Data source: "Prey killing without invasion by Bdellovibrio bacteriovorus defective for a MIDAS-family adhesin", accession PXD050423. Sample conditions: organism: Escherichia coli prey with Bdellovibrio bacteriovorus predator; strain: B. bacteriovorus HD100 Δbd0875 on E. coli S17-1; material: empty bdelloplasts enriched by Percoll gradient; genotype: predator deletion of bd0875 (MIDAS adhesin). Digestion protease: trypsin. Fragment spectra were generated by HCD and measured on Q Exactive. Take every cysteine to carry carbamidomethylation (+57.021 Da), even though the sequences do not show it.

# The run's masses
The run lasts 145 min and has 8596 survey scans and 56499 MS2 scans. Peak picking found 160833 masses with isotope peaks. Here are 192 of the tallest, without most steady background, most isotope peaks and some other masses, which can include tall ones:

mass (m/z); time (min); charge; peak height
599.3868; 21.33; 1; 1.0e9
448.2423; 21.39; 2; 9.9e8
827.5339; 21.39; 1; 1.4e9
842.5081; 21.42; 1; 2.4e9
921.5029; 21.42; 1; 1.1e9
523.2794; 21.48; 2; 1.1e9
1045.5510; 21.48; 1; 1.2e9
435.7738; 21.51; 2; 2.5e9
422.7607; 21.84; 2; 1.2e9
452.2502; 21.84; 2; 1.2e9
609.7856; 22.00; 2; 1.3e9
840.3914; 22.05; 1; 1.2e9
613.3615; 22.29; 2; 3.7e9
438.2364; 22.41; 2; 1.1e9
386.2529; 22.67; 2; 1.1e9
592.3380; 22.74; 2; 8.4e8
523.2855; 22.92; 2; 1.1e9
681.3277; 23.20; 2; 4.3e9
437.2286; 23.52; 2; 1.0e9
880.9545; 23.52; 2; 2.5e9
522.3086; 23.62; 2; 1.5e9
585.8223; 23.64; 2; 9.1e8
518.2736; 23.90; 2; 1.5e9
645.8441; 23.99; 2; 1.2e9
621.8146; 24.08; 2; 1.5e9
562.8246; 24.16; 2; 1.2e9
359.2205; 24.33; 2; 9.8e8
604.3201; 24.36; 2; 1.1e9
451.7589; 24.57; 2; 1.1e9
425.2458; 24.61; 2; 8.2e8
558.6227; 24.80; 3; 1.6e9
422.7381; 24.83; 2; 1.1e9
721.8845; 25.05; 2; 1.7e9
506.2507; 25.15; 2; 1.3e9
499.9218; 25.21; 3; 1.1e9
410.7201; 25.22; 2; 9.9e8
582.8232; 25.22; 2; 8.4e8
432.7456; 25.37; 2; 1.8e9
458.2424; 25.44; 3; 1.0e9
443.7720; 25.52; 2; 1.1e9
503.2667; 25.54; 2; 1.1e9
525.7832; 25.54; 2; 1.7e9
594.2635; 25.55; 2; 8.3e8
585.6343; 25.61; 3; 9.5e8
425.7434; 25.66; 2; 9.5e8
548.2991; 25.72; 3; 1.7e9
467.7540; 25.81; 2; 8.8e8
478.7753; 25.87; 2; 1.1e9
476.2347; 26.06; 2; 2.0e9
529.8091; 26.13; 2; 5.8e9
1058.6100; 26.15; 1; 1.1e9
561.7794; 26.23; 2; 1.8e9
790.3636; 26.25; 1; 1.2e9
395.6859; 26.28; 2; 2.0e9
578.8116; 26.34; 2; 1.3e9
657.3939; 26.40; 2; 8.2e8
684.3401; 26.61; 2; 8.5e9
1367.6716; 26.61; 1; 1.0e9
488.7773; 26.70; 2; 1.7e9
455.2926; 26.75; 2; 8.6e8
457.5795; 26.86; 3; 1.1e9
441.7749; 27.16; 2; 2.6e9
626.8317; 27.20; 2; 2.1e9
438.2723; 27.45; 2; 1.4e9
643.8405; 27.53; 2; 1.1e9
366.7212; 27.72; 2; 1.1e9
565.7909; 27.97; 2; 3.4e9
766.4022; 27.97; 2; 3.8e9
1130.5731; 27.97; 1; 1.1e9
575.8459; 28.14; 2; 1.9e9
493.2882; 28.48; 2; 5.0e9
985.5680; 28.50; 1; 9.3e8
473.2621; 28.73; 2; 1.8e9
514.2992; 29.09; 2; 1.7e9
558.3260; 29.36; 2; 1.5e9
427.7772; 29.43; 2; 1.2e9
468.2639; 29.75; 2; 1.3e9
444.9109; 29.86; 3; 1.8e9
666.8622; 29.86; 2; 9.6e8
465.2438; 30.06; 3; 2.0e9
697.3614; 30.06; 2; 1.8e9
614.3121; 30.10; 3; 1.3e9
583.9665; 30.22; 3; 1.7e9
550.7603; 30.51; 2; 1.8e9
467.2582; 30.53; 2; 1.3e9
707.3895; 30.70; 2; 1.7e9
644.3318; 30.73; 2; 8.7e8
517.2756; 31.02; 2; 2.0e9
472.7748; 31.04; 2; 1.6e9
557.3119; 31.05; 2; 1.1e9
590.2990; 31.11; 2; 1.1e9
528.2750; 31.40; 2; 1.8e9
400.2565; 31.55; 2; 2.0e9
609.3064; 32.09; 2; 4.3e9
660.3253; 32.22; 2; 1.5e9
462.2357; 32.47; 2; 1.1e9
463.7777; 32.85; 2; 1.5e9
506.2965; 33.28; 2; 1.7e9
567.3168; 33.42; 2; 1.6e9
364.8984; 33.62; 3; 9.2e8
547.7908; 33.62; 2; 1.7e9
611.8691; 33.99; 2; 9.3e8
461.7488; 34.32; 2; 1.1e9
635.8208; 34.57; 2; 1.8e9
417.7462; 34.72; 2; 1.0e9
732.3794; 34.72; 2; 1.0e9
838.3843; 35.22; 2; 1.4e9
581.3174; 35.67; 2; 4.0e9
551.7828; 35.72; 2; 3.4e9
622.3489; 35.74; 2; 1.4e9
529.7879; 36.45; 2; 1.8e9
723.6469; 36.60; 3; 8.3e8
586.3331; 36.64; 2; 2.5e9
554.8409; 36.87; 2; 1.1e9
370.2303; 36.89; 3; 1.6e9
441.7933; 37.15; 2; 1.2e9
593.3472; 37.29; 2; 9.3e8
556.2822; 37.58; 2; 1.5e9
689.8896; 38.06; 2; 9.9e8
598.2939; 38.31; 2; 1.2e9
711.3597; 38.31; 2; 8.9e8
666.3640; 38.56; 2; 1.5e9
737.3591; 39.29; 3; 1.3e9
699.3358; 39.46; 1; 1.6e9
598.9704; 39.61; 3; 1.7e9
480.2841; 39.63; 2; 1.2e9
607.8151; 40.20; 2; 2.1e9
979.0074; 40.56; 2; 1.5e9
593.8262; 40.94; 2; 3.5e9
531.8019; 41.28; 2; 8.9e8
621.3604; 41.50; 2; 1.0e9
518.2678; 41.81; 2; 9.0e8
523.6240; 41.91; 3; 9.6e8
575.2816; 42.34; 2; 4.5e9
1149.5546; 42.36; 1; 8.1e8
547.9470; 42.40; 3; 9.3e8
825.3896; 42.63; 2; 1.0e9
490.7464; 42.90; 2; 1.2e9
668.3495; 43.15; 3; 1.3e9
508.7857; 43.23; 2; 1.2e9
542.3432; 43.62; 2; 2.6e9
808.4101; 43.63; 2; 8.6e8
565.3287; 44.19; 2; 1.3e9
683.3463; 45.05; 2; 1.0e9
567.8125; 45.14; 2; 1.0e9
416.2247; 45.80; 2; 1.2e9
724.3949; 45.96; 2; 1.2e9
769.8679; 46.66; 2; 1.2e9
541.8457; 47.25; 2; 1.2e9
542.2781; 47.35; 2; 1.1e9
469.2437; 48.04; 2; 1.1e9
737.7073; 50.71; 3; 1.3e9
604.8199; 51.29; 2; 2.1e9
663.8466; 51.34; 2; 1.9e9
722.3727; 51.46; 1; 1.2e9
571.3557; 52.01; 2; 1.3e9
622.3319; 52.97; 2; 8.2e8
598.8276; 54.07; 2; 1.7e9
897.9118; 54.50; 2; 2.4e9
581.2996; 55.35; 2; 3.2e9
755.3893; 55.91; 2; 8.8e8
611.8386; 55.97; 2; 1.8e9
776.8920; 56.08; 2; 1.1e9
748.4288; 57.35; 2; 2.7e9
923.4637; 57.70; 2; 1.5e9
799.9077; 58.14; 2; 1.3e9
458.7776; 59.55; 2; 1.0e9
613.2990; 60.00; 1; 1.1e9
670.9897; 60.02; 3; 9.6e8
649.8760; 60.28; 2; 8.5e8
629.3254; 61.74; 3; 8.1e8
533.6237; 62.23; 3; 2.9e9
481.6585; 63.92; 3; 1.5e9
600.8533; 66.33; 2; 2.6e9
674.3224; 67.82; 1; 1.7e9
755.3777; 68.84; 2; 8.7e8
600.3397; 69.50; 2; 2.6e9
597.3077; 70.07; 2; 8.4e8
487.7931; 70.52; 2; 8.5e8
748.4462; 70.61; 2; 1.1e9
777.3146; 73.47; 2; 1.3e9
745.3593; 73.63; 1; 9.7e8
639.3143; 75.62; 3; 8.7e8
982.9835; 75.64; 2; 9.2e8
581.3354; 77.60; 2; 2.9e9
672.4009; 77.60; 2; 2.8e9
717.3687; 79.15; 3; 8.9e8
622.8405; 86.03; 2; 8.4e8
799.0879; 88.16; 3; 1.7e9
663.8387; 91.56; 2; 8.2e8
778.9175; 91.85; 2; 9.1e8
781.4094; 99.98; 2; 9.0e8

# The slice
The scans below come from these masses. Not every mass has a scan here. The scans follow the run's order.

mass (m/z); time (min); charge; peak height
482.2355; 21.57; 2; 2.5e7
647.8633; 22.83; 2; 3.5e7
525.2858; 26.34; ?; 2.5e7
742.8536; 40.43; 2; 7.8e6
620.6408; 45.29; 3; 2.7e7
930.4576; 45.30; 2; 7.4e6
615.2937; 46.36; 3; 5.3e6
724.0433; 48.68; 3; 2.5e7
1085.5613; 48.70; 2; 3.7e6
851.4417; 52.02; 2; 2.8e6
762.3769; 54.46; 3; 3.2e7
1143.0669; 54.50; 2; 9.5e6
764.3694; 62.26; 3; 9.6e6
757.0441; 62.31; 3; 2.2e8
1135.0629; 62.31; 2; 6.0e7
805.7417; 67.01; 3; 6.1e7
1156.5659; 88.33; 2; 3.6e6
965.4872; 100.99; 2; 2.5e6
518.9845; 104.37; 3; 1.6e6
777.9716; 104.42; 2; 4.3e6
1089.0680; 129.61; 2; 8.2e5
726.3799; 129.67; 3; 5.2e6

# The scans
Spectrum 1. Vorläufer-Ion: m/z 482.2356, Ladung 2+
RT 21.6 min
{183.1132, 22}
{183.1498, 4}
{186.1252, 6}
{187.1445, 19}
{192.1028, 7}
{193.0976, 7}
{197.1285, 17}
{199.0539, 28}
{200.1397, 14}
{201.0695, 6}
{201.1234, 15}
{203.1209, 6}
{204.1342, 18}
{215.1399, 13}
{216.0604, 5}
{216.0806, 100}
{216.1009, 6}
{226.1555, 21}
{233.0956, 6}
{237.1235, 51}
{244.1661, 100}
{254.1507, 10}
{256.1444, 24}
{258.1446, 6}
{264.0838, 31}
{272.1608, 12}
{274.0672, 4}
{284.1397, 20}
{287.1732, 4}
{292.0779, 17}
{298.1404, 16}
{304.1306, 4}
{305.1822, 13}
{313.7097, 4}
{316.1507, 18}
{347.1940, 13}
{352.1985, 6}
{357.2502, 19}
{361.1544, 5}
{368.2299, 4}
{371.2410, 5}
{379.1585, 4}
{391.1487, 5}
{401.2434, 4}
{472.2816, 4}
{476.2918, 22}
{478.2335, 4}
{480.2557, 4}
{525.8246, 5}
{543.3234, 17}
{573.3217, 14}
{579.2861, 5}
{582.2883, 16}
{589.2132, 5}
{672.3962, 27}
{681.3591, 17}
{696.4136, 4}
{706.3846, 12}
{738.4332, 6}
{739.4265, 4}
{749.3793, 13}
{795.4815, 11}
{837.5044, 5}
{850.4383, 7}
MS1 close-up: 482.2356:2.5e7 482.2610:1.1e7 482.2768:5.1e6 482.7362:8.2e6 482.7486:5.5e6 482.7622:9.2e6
Proposed sequence: CMVTDLPK
Confidence in the match: 99%
Assigned peaks: y2-H2O = 226.1555, y2 = 244.1661, a2 = 264.0838, b2-H2O = 274.0672, b2 = 292.0779, VTD-H2O internal = 298.1404, VTD internal = 316.1507, y3 = 357.2502, b3 = 391.1487, y4 = 472.2816, y5 = 573.3217, b5-H2O = 589.2132, y6 = 672.3962

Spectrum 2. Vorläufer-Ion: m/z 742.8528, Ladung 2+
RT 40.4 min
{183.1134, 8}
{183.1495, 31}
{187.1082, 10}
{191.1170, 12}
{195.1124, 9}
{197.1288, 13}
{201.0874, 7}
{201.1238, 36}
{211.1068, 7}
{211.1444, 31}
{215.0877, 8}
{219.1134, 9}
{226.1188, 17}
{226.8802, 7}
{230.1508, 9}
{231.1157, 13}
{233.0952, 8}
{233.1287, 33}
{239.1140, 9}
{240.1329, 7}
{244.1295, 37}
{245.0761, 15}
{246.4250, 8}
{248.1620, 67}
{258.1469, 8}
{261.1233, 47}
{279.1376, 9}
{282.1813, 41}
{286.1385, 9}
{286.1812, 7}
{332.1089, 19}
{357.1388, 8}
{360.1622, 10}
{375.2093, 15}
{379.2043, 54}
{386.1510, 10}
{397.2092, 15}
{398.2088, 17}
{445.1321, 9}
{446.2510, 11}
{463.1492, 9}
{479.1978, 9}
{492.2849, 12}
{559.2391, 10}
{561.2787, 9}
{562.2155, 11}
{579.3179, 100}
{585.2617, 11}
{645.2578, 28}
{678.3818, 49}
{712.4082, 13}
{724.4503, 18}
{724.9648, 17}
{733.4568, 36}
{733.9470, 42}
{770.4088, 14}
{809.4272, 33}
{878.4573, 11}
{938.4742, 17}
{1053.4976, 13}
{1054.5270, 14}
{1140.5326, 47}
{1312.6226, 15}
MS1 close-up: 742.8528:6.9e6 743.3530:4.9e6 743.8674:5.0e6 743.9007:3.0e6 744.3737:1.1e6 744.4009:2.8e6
Proposed sequence: TAATSDEMVSLMTK
Confidence in the match: 99%
Assigned peaks: b3-H2O = 226.1188, y2-H2O = 230.1508, b3 = 244.1295, y2 = 248.1620, SDE internal = 332.1089, EMV internal = 360.1622, y3 = 379.2043, SDEM internal = 463.1492, y4 = 492.2849, y5 = 579.3179, y6 = 678.3818, y7 = 809.4272, y8 = 938.4742, y9 = 1053.4976, y10 = 1140.5326, y12 = 1312.6226

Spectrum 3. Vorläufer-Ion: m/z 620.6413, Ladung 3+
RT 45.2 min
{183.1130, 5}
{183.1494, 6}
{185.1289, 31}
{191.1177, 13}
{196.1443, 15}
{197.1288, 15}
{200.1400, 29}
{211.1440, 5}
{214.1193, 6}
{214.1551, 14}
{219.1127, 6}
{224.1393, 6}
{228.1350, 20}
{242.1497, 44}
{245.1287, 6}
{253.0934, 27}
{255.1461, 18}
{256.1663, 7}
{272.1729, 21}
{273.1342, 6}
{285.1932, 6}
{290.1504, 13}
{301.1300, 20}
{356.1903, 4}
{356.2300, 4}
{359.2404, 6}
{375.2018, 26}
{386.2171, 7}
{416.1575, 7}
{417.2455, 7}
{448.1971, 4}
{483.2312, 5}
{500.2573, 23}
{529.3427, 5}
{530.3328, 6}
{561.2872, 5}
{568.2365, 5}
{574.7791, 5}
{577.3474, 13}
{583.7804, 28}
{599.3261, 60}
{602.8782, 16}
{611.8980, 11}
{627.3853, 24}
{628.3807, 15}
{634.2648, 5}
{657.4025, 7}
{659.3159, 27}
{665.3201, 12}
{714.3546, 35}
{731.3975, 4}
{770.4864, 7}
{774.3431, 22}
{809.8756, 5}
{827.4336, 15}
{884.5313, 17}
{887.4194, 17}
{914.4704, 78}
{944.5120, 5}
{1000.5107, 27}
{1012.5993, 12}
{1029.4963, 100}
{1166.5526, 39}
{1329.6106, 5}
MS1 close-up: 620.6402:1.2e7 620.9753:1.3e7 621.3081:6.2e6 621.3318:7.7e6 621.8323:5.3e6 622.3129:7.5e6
Proposed sequence: GALAAFYHDSLDVNNPR
Confidence in the match: 99%
Assigned peaks: AL internal = 185.1289, AF-CO internal = 191.1177, VN internal = 214.1193, a3 = 214.1551, AF internal = 219.1127, b3-H2O = 224.1393, b3 = 242.1497, HD internal = 253.0934, y2-NH3 = 255.1461, ALA internal = 256.1663, y2 = 272.1729, YH-CO internal = 273.1342, AAF internal = 290.1504, YH internal = 301.1300, y3 = 386.2171, YHD internal = 416.1575, FYH internal = 448.1971, y4-NH3 = 483.2312, y4 = 500.2573, y10-H2O^2+ = 574.7791, y10^2+ = 583.7804, y5 = 599.3261, y11^2+ = 665.3201, y6 = 714.3546, y14^2+ = 809.8756, y7 = 827.4336, y8 = 914.4704, y9 = 1029.4963, y10 = 1166.5526, y11 = 1329.6106

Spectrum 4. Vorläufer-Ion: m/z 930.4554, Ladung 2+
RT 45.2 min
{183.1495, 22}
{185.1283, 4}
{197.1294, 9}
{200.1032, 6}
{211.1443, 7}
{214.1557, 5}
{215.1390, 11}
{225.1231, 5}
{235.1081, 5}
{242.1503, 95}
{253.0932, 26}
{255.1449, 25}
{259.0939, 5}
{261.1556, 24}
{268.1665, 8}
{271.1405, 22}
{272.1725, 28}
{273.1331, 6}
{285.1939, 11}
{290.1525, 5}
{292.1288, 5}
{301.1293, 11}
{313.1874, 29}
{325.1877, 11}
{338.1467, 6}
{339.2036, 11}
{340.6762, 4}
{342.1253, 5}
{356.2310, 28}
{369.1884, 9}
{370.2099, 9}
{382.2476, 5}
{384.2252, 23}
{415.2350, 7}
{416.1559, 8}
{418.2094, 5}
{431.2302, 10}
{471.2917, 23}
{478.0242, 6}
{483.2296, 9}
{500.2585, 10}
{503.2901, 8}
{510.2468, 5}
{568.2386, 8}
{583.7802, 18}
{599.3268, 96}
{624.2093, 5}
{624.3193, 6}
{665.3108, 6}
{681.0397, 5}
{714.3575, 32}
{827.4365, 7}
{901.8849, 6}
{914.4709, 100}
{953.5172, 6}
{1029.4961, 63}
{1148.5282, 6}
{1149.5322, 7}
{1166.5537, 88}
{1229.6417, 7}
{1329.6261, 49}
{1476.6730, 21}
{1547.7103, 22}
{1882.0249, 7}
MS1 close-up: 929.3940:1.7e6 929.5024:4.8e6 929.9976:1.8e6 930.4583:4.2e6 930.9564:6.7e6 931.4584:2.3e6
Same neutral mass as scan 3, in a different charge state and at about the same time. Shared peaks include that scan's y6, y7, y8, y9, y10, y10^2+, y11 and y11^2+.
Proposed sequence: GALAAFYHDSLDVNNPR
Confidence in the match: 99%
Assigned peaks: AL internal = 185.1283, a3 = 214.1557, b3 = 242.1503, HD internal = 253.0932, y2-NH3 = 255.1449, y2 = 272.1725, YH-CO internal = 273.1331, a4 = 285.1939, AAF internal = 290.1525, YH internal = 301.1293, b4 = 313.1874, a5 = 356.2310, y3-NH3 = 369.1884, b5 = 384.2252, YHD internal = 416.1559, y4-NH3 = 483.2296, y4 = 500.2585, y10^2+ = 583.7802, y5 = 599.3268, y11^2+ = 665.3108, y6 = 714.3575, y7 = 827.4365, y8 = 914.4709, y9 = 1029.4961, y10-NH3 = 1149.5322, y10 = 1166.5537, y11 = 1329.6261, y12 = 1476.6730, y13 = 1547.7103

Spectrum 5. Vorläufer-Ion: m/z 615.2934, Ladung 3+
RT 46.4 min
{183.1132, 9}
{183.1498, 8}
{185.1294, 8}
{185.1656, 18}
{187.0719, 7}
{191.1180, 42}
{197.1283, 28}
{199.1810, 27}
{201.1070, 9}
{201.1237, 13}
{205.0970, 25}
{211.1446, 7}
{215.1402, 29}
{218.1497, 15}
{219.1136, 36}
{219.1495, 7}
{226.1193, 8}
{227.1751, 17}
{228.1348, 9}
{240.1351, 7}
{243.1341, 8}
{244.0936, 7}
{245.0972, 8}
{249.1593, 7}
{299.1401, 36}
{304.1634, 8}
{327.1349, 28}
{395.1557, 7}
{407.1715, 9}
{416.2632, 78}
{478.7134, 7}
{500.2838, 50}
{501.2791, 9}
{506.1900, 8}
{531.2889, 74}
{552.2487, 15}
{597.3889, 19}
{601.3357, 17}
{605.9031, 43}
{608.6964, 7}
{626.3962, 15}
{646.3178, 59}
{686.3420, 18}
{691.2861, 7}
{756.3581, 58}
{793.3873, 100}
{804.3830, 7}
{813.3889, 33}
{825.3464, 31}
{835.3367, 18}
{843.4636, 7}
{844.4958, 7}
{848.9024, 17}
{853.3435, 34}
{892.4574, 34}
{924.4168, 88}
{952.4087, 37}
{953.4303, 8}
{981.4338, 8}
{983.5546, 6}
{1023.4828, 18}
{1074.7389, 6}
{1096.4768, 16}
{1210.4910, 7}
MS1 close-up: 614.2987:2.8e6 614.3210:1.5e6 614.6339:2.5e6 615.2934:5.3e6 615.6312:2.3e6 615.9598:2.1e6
Proposed sequence: FANPQEGSVVFDDQIR with a sodium ion in place of a proton (+21.982 Da); the site is not settled
Confidence in the match: 90%
Assigned peaks: a2 = 191.1180, b2 = 219.1136, PQ internal = 226.1193, DQ internal = 244.0936, E[Cation:Na]GSV internal = 395.1557, y3 = 416.2632, FDDQ internal = 506.1900, y4 = 531.2889, y5 = 646.3178, b6-H2O = 691.2861, y13^2+ = 756.3581, y6 = 793.3873, y14-H2O^2+ = 804.3830, y14^2+ = 813.3889, b8-H2O = 835.3367, y15^2+ = 848.9024, b8 = 853.3435, y7 = 892.4574, a9 = 924.4168, b9 = 952.4087

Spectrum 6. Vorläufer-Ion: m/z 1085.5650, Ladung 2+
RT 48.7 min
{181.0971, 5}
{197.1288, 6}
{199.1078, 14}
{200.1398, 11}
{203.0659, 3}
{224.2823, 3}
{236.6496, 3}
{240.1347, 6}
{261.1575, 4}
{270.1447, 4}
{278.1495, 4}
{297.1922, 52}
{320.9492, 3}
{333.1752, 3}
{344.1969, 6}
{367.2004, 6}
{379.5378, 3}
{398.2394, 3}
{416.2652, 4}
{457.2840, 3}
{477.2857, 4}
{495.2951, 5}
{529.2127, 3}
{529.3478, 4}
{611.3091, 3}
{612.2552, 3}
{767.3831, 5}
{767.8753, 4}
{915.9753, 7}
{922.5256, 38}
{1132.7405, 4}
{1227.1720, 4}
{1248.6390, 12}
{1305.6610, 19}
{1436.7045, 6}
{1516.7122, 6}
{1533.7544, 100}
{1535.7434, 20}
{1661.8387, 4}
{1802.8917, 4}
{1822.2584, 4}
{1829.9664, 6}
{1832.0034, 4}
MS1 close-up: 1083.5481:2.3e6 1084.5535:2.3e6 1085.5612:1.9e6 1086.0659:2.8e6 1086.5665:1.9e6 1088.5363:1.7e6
Proposed sequence: AAPTPAKPMGPNDYMVIGLAR
Confidence in the match: 99%
Assigned peaks: PT-H2O internal = 181.0971, PT internal = 199.1078, AK internal = 200.1398, b3 = 240.1347, APT internal = 270.1447, PAK internal = 297.1922, APTP internal = 367.2004, TPAK internal = 398.2394, y4 = 416.2652, PTPAK internal = 495.2951, y5 = 529.3478, y14^2+ = 767.3831, y8 = 922.5256, y11 = 1248.6390, y12 = 1305.6610, y13 = 1436.7045, y14-NH3 = 1516.7122, y14 = 1533.7544, y15 = 1661.8387, y17 = 1829.9664

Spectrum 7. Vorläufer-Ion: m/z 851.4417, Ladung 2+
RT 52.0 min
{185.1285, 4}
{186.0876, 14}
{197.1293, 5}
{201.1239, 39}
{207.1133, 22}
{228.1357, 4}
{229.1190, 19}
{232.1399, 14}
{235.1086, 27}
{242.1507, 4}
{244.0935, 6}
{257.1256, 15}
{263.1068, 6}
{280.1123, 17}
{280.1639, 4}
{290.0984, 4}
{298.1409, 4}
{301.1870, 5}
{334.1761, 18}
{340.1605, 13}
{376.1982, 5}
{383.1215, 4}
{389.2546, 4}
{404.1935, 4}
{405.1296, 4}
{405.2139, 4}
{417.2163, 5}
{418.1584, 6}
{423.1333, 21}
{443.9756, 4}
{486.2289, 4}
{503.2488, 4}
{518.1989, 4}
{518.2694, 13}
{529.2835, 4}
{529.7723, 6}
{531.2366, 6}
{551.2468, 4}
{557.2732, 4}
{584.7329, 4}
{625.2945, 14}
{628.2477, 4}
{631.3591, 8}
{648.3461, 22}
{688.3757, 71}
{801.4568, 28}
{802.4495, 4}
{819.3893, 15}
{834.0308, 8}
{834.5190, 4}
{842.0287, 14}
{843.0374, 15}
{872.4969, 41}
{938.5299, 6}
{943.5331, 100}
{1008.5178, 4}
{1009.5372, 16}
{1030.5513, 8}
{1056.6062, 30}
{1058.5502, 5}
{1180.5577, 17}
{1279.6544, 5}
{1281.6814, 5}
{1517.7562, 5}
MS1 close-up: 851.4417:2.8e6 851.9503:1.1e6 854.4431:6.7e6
Proposed sequence: DISSDQIAAIGITNQR
Confidence in the match: 99%
Assigned peaks: IA internal = 185.1285, a2 = 201.1239, b2 = 229.1190, QI internal = 242.1507, DQ internal = 244.0935, SSD internal = 290.0984, b3-H2O = 298.1409, SSDQ internal = 418.1584, y4 = 518.2694, y5 = 631.3591, y6 = 688.3757, y7 = 801.4568, y8 = 872.4969, y9 = 943.5331

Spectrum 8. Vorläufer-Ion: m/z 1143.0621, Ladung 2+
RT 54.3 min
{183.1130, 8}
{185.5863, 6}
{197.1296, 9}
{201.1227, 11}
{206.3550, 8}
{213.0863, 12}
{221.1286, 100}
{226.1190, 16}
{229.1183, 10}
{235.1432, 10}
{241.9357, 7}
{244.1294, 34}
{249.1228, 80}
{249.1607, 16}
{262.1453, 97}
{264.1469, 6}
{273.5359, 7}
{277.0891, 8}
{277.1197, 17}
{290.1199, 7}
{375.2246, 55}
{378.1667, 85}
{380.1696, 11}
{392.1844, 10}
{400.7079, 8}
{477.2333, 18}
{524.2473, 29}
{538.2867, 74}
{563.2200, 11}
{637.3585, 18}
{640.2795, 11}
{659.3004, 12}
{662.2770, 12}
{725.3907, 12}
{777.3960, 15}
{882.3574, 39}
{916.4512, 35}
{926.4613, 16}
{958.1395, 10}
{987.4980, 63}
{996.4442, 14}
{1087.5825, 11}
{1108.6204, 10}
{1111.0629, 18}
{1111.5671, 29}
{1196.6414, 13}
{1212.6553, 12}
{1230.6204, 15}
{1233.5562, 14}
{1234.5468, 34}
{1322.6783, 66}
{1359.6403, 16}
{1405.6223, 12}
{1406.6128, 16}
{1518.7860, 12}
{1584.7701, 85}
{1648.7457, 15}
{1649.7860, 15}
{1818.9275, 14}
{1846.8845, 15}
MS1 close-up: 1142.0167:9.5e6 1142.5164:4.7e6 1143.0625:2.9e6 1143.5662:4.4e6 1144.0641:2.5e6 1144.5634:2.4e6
Proposed sequence: AAM[Oxidation]ESGVATRPIADFDVYIDK
Confidence in the match: 90%
Assigned peaks: b3-CH4SO = 226.1190, y2-H2O = 244.1294, b3 = 290.1199, y3 = 375.2246, y4 = 538.2867, b6 = 563.2200, y5 = 637.3585, b7 = 662.2770, p-CH4SO^2+ = 1111.0629, p-CH4SO^2+ iso1 = 1111.5671, b14-CH4SO = 1322.6783, b16-CH4SO = 1584.7701, b16 = 1648.7457

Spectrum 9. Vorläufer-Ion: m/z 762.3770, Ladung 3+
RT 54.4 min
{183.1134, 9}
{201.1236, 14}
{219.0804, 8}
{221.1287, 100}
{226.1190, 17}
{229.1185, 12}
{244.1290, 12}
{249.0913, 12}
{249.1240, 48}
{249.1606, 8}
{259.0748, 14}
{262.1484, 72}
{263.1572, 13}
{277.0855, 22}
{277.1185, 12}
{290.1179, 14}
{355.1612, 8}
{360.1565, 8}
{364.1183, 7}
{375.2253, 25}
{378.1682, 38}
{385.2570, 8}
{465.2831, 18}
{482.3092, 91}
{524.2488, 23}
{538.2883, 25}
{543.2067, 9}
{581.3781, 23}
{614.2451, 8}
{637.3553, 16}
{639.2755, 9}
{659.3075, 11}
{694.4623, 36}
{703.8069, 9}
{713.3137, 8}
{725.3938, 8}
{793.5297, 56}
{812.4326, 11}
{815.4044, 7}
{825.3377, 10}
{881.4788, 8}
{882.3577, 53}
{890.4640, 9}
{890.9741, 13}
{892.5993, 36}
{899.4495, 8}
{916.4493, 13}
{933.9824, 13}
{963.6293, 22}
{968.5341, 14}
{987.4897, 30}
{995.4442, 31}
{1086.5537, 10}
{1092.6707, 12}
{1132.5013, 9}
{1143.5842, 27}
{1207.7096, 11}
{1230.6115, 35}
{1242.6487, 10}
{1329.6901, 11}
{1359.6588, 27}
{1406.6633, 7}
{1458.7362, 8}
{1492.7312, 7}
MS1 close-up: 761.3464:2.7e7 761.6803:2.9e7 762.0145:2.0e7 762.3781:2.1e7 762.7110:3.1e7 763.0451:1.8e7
The same neutral mass as scan 8, at another charge and at about the same time. Shared peaks include scan 8's b3, y3, y4 and y5.
Proposed sequence: AAM[Oxidation]ESGVATRPIADFDVYIDK
Confidence in the match: 90%
Assigned peaks: b3-CH4SO = 226.1190, y2-H2O = 244.1290, b3 = 290.1179, b4-CH4SO = 355.1612, y3 = 375.2253, y4 = 538.2883, y5 = 637.3553, y14^2+ = 812.4326, y16^2+ = 890.4640, y7 = 899.4495, y17^2+ = 933.9824

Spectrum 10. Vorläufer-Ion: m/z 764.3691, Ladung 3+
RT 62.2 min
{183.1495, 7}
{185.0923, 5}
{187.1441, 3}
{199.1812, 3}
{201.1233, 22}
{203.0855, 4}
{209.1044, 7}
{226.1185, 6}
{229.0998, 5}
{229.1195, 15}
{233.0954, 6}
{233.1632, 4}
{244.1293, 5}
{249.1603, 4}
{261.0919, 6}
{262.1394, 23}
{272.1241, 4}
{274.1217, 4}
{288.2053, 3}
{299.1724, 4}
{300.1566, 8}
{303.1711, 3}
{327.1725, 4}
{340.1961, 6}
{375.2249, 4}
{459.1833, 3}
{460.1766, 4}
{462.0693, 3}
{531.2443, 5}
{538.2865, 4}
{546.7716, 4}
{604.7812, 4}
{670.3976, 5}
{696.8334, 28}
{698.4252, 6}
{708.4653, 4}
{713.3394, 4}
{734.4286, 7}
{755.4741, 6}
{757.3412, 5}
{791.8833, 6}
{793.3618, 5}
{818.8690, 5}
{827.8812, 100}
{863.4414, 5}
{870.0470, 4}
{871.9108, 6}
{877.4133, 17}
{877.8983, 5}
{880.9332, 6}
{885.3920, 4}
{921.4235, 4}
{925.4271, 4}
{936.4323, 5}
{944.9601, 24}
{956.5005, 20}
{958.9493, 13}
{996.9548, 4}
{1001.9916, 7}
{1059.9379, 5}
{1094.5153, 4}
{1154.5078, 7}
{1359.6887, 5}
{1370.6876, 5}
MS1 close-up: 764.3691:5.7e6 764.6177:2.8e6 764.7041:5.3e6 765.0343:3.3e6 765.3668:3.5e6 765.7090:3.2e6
Proposed sequence: AAMESGVATRPIADFDVYIDK plus a sodium ion in place of a proton (+21.982 Da), site not determined
Confidence in the match: 40%
Runners-up: something unlisted, probability 60%
Assigned peaks: ID-CO internal = 201.1233, AM internal = 203.0855, ID internal = 229.1195, ME-CO internal = 233.0954, y2-H2O = 244.1293, ME internal = 261.0919, y2 = 262.1394, b3 = 274.1217, IAD internal = 300.1566, y3 = 375.2249, y4 = 538.2865, y6-NH3 = 757.3412, b16-H2O^2+ = 818.8690, b16^2+ = 827.8812, b17^2+ = 877.4133, y7 = 921.4235, y17^2+ = 944.9601, b18^2+ = 958.9493, b14 = 1370.6876

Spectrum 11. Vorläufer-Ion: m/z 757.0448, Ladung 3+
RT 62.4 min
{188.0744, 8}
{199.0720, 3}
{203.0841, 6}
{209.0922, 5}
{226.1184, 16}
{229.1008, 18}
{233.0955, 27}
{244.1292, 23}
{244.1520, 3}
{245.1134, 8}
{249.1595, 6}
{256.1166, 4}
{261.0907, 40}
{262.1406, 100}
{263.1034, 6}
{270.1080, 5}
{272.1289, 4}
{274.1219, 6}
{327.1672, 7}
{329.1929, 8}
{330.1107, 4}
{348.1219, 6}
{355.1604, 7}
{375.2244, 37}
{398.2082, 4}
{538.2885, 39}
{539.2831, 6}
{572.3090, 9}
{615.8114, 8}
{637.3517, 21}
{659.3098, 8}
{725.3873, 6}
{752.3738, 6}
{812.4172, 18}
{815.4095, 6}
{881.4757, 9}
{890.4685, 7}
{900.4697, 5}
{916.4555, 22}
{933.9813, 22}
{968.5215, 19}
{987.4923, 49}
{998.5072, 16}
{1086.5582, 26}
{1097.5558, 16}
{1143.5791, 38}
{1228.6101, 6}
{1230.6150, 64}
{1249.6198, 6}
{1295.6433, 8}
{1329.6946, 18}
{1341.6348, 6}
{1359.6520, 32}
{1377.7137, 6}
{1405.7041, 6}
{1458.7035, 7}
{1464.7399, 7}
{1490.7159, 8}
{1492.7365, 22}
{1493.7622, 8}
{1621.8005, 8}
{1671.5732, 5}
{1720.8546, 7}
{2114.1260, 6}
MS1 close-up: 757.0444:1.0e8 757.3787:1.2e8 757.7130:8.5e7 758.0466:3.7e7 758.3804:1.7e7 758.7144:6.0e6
Against scan 9, this peptide measures about 16.00 Da lighter. Shared peaks include that scan's y3, y4, y5, y14^2+, y16^2+ and y17^2+. Shifted by that mass: that scan's b3 to 274.1219.
Proposed sequence: AAMESGVATRPIADFDVYIDK
Confidence in the match: 99%
Assigned peaks: y2-H2O = 244.1292, y2-NH3 = 245.1134, y2 = 262.1406, b3 = 274.1219, ATR internal = 329.1929, MES-H2O internal = 330.1107, MES internal = 348.1219, y3 = 375.2244, y4 = 538.2885, y5 = 637.3517, y6 = 752.3738, y14^2+ = 812.4172, y16-H2O^2+ = 881.4757, y16^2+ = 890.4685, y17^2+ = 933.9813, y18^2+ = 998.5072, y11 = 1295.6433

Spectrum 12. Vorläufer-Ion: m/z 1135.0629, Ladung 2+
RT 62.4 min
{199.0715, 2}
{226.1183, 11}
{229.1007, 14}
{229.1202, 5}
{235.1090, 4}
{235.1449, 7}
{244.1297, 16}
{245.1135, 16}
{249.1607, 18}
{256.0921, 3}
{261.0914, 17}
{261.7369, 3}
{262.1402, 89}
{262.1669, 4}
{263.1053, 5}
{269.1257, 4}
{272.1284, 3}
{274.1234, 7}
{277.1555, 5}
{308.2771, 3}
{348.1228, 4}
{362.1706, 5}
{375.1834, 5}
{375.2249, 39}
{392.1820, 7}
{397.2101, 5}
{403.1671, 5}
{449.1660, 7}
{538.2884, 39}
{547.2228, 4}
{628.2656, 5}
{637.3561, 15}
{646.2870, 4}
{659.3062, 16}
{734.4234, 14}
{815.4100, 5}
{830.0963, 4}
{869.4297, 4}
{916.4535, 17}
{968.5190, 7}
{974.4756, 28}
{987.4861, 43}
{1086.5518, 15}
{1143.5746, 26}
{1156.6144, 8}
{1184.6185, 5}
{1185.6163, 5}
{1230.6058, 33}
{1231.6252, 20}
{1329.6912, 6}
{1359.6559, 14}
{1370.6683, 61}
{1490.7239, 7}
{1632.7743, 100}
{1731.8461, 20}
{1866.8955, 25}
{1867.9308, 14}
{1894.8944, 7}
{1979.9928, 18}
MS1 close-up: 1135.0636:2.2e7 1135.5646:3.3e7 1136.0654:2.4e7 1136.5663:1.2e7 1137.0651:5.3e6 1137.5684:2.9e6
The same neutral mass as scan 11, in a different charge state and at about the same time. Shared peaks include that scan's b3, y2, y3, y4 and y5.
Proposed sequence: AAMESGVATRPIADFDVYIDK
Confidence in the match: 99%
Assigned peaks: ID internal = 229.1202, DF-CO internal = 235.1090, y2-H2O = 244.1297, y2-NH3 = 245.1135, YI-CO internal = 249.1607, ME internal = 261.0914, y2 = 262.1402, DF internal = 263.1053, b3 = 274.1234, YI internal = 277.1555, MES internal = 348.1228, FDV internal = 362.1706, y3 = 375.2249, YID internal = 392.1820, PIAD internal = 397.2101, b4 = 403.1671, ADFD internal = 449.1660, y4 = 538.2884, b6 = 547.2228, y5 = 637.3561, b7 = 646.2870, PIADFD internal = 659.3062, b10 = 974.4756, a12 = 1156.6144, b12 = 1184.6185, b12 iso1 = 1185.6163, b14 = 1370.6683, b16 = 1632.7743, b17 = 1731.8461, b18 = 1894.8944

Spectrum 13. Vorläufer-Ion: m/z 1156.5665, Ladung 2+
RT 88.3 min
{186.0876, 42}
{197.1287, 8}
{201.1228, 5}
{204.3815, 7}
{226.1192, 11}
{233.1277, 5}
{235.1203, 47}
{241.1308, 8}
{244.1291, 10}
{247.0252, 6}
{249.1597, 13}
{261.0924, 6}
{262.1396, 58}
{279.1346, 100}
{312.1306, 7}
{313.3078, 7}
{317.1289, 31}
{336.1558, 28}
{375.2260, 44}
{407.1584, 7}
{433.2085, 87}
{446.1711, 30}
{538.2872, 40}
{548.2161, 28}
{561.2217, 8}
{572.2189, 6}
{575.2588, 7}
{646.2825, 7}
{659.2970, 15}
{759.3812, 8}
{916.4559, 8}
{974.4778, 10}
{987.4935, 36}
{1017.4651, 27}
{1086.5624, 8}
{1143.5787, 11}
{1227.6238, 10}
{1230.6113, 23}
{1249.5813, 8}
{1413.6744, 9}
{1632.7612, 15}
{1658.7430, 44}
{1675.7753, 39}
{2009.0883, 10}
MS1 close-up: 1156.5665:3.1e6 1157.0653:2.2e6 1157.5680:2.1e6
Compared with scan 11, the neutral mass is about 43.01 Da heavier. The peaks in common include that scan's y2, y3 and y4. Shifted by that mass: scan 11's b3 to 317.1289.
Proposed sequence: [Carbamyl]-AAMESGVATRPIADFDVYIDK
Confidence in the match: 75%
Runners-up: something unlisted, probability 25%
Assigned peaks: b2 = 186.0876, y2-H2O = 244.1291, ME internal = 261.0924, y2 = 262.1396, b3 = 317.1289, y3 = 375.2260, b4 = 446.1711, y4 = 538.2872, b6-H2O = 572.2189, b12 = 1227.6238, b14 = 1413.6744, b16-NH3 = 1658.7430, b16 = 1675.7753

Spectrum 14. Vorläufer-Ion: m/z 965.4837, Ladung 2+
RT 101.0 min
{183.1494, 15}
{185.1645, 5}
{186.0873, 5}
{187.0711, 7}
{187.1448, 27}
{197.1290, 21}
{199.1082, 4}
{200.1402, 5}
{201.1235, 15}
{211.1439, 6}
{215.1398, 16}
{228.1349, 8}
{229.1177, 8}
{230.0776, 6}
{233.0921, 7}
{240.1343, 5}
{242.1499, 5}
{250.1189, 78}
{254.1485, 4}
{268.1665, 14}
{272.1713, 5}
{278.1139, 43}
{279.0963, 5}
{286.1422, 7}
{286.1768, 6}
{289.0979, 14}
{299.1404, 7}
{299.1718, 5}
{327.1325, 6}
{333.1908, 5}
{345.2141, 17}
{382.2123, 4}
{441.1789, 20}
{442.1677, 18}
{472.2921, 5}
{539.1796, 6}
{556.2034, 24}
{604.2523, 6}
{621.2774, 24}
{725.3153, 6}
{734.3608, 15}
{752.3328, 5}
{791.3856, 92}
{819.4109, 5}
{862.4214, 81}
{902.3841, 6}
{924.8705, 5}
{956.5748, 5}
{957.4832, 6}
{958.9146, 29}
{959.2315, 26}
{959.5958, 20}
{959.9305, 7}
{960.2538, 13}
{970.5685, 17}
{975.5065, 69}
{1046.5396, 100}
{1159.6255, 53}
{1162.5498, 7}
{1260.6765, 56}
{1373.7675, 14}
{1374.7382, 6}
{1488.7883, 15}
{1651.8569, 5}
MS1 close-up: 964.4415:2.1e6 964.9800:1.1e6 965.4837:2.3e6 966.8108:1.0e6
Proposed sequence: NYYDITLALAGICQSAR selected as M+1
Confidence in the match: 99%
Assigned peaks: IT-CO internal = 187.1448, IT-H2O internal = 197.1290, DI-CO internal = 201.1235, IT internal = 215.1398, DI internal = 229.1177, LAG internal = 242.1499, a2 = 250.1189, TLA-H2O internal = 268.1665, b2 = 278.1139, YD internal = 279.0963, TLA internal = 286.1768, CQ internal = 289.0979, YY-CO internal = 299.1404, YY internal = 327.1325, y3 = 333.1908, b3 = 441.1789, b4-NH3 = 539.1796, b4 = 556.2034, y5-NH3 = 604.2523, y5 = 621.2774, y6 = 734.3608, b6-H2O = 752.3328, y7 = 791.3856, y8 = 862.4214, y9-H2O = 957.4832, y9 = 975.5065, y10 = 1046.5396, y11 = 1159.6255, y12 = 1260.6765, y13 = 1373.7675, y14 = 1488.7883, y15 = 1651.8569

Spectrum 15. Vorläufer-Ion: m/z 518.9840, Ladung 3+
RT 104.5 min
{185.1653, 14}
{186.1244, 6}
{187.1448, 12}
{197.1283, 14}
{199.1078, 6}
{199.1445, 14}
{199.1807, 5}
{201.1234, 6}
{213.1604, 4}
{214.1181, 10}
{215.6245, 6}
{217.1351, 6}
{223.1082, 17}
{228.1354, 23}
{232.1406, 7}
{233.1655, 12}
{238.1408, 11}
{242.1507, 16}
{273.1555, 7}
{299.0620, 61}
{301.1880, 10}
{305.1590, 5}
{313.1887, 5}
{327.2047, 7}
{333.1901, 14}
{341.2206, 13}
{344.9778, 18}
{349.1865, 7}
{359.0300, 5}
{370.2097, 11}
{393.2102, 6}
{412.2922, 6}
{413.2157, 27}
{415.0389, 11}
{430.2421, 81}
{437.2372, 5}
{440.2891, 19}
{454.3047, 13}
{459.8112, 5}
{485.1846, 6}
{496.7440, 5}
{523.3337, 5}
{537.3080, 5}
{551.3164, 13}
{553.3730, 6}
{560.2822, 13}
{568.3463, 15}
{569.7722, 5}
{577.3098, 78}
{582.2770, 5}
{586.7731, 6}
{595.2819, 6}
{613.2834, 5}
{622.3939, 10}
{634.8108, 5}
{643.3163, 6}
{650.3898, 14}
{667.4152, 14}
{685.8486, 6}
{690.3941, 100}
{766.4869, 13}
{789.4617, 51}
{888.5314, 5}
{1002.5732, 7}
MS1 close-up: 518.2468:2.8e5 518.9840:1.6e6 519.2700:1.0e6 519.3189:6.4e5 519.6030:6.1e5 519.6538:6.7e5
Proposed sequence: VVAGLLNVVIFPTGR
Confidence in the match: 99%
Assigned peaks: VI-CO internal = 185.1653, NV-CO internal = 186.1244, PT internal = 199.1078, b2 = 199.1445, VI internal = 213.1604, NV internal = 214.1181, y4^2+ = 215.6245, LN internal = 228.1354, y2 = 232.1406, AGL internal = 242.1507, NVV internal = 313.1887, b4 = 327.2047, y3 = 333.1901, LLN internal = 341.2206, a5 = 412.2922, y4-NH3 = 413.2157, y4 = 430.2421, b5 = 440.2891, b6 = 553.3730, y5-NH3 = 560.2822, y5 = 577.3098, b7-NH3 = 650.3898, b7 = 667.4152, y6 = 690.3941, b8 = 766.4869, y7 = 789.4617, y8 = 888.5314, y9 = 1002.5732

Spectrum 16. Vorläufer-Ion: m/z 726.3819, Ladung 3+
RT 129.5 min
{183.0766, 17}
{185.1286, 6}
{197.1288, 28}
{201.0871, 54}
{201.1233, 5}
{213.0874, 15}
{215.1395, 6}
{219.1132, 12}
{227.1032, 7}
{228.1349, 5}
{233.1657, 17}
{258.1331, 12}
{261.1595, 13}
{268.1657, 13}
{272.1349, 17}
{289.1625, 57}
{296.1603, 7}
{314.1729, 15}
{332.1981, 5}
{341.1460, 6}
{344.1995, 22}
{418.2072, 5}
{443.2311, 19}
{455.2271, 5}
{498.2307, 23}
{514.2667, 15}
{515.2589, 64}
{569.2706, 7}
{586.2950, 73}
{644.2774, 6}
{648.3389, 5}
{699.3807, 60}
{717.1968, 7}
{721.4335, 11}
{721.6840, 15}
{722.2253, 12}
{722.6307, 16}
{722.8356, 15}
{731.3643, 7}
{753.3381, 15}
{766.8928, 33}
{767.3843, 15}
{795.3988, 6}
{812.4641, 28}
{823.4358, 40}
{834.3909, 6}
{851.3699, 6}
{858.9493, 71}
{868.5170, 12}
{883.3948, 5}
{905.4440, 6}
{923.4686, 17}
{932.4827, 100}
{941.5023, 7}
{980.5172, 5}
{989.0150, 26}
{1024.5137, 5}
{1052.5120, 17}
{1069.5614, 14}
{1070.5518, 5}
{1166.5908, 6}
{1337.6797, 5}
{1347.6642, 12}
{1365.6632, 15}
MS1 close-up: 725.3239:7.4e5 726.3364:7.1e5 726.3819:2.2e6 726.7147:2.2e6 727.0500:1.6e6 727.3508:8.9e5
Proposed sequence: EAIFALAQIEQELIAPENR and a sodium ion in place of a proton (+21.982 Da), position not fixed by the fragments
Confidence in the match: 90%
Assigned peaks: b2-H2O = 183.0766, AI internal = 185.1286, b2 = 201.0871, FA internal = 219.1132, PE internal = 227.1032, IF-CO internal = 233.1657, y4^2+ = 258.1331, IF internal = 261.1595, y2-NH3 = 272.1349, y2 = 289.1625, b3-H2O = 296.1603, b3 = 314.1729, AIF internal = 332.1981, PEN internal = 341.1460, y3 = 418.2072, b4-H2O = 443.2311, y4-NH3 = 498.2307, b5-H2O = 514.2667, y4 = 515.2589, y5-NH3 = 569.2706, y5 = 586.2950, y6 = 699.3807, y12^2+ = 731.3643, y13^2+ = 766.8928, y7 = 812.4641, y14^2+ = 823.4358, y15^2+ = 858.9493, y16-H2O^2+ = 923.4686, y16^2+ = 932.4827, y8 = 941.5023, y17-NH3^2+ = 980.5172, y17^2+ = 989.0150, y9 = 1069.5614, a12 = 1337.6797, b12-H2O = 1347.6642, b12 = 1365.6632

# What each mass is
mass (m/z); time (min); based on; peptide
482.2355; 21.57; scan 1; CMVTDLPK
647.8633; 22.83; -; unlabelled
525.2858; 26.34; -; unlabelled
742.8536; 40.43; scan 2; TAATSDEMVSLMTK
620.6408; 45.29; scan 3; GALAAFYHDSLDVNNPR
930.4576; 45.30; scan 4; GALAAFYHDSLDVNNPR
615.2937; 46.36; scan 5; FANPQEGSVVFDDQIR + a sodium ion in place of a proton (+21.982 Da) (site open)
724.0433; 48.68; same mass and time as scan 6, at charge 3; AAPTPAKPMGPNDYMVIGLAR
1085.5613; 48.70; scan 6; AAPTPAKPMGPNDYMVIGLAR
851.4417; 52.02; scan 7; DISSDQIAAIGITNQR
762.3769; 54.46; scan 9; AAM[Oxidation]ESGVATRPIADFDVYIDK
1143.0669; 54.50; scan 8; AAM[Oxidation]ESGVATRPIADFDVYIDK
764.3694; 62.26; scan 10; AAMESGVATRPIADFDVYIDK with a sodium ion in place of a proton (+21.982 Da) (unlocalised) (only a guess)
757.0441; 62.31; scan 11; AAMESGVATRPIADFDVYIDK
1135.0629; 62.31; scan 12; AAMESGVATRPIADFDVYIDK
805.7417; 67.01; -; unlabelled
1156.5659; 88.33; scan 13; [Carbamyl]-AAMESGVATRPIADFDVYIDK (uncertain)
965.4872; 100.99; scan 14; NYYDITLALAGICQSAR selected as M+1
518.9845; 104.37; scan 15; VVAGLLNVVIFPTGR
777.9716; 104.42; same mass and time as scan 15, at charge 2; VVAGLLNVVIFPTGR
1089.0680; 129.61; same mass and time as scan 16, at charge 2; EAIFALAQIEQELIAPENR plus a sodium ion in place of a proton (+21.982 Da), site not determined
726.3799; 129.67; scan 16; EAIFALAQIEQELIAPENR with a sodium ion in place of a proton (+21.982 Da); the site is not settled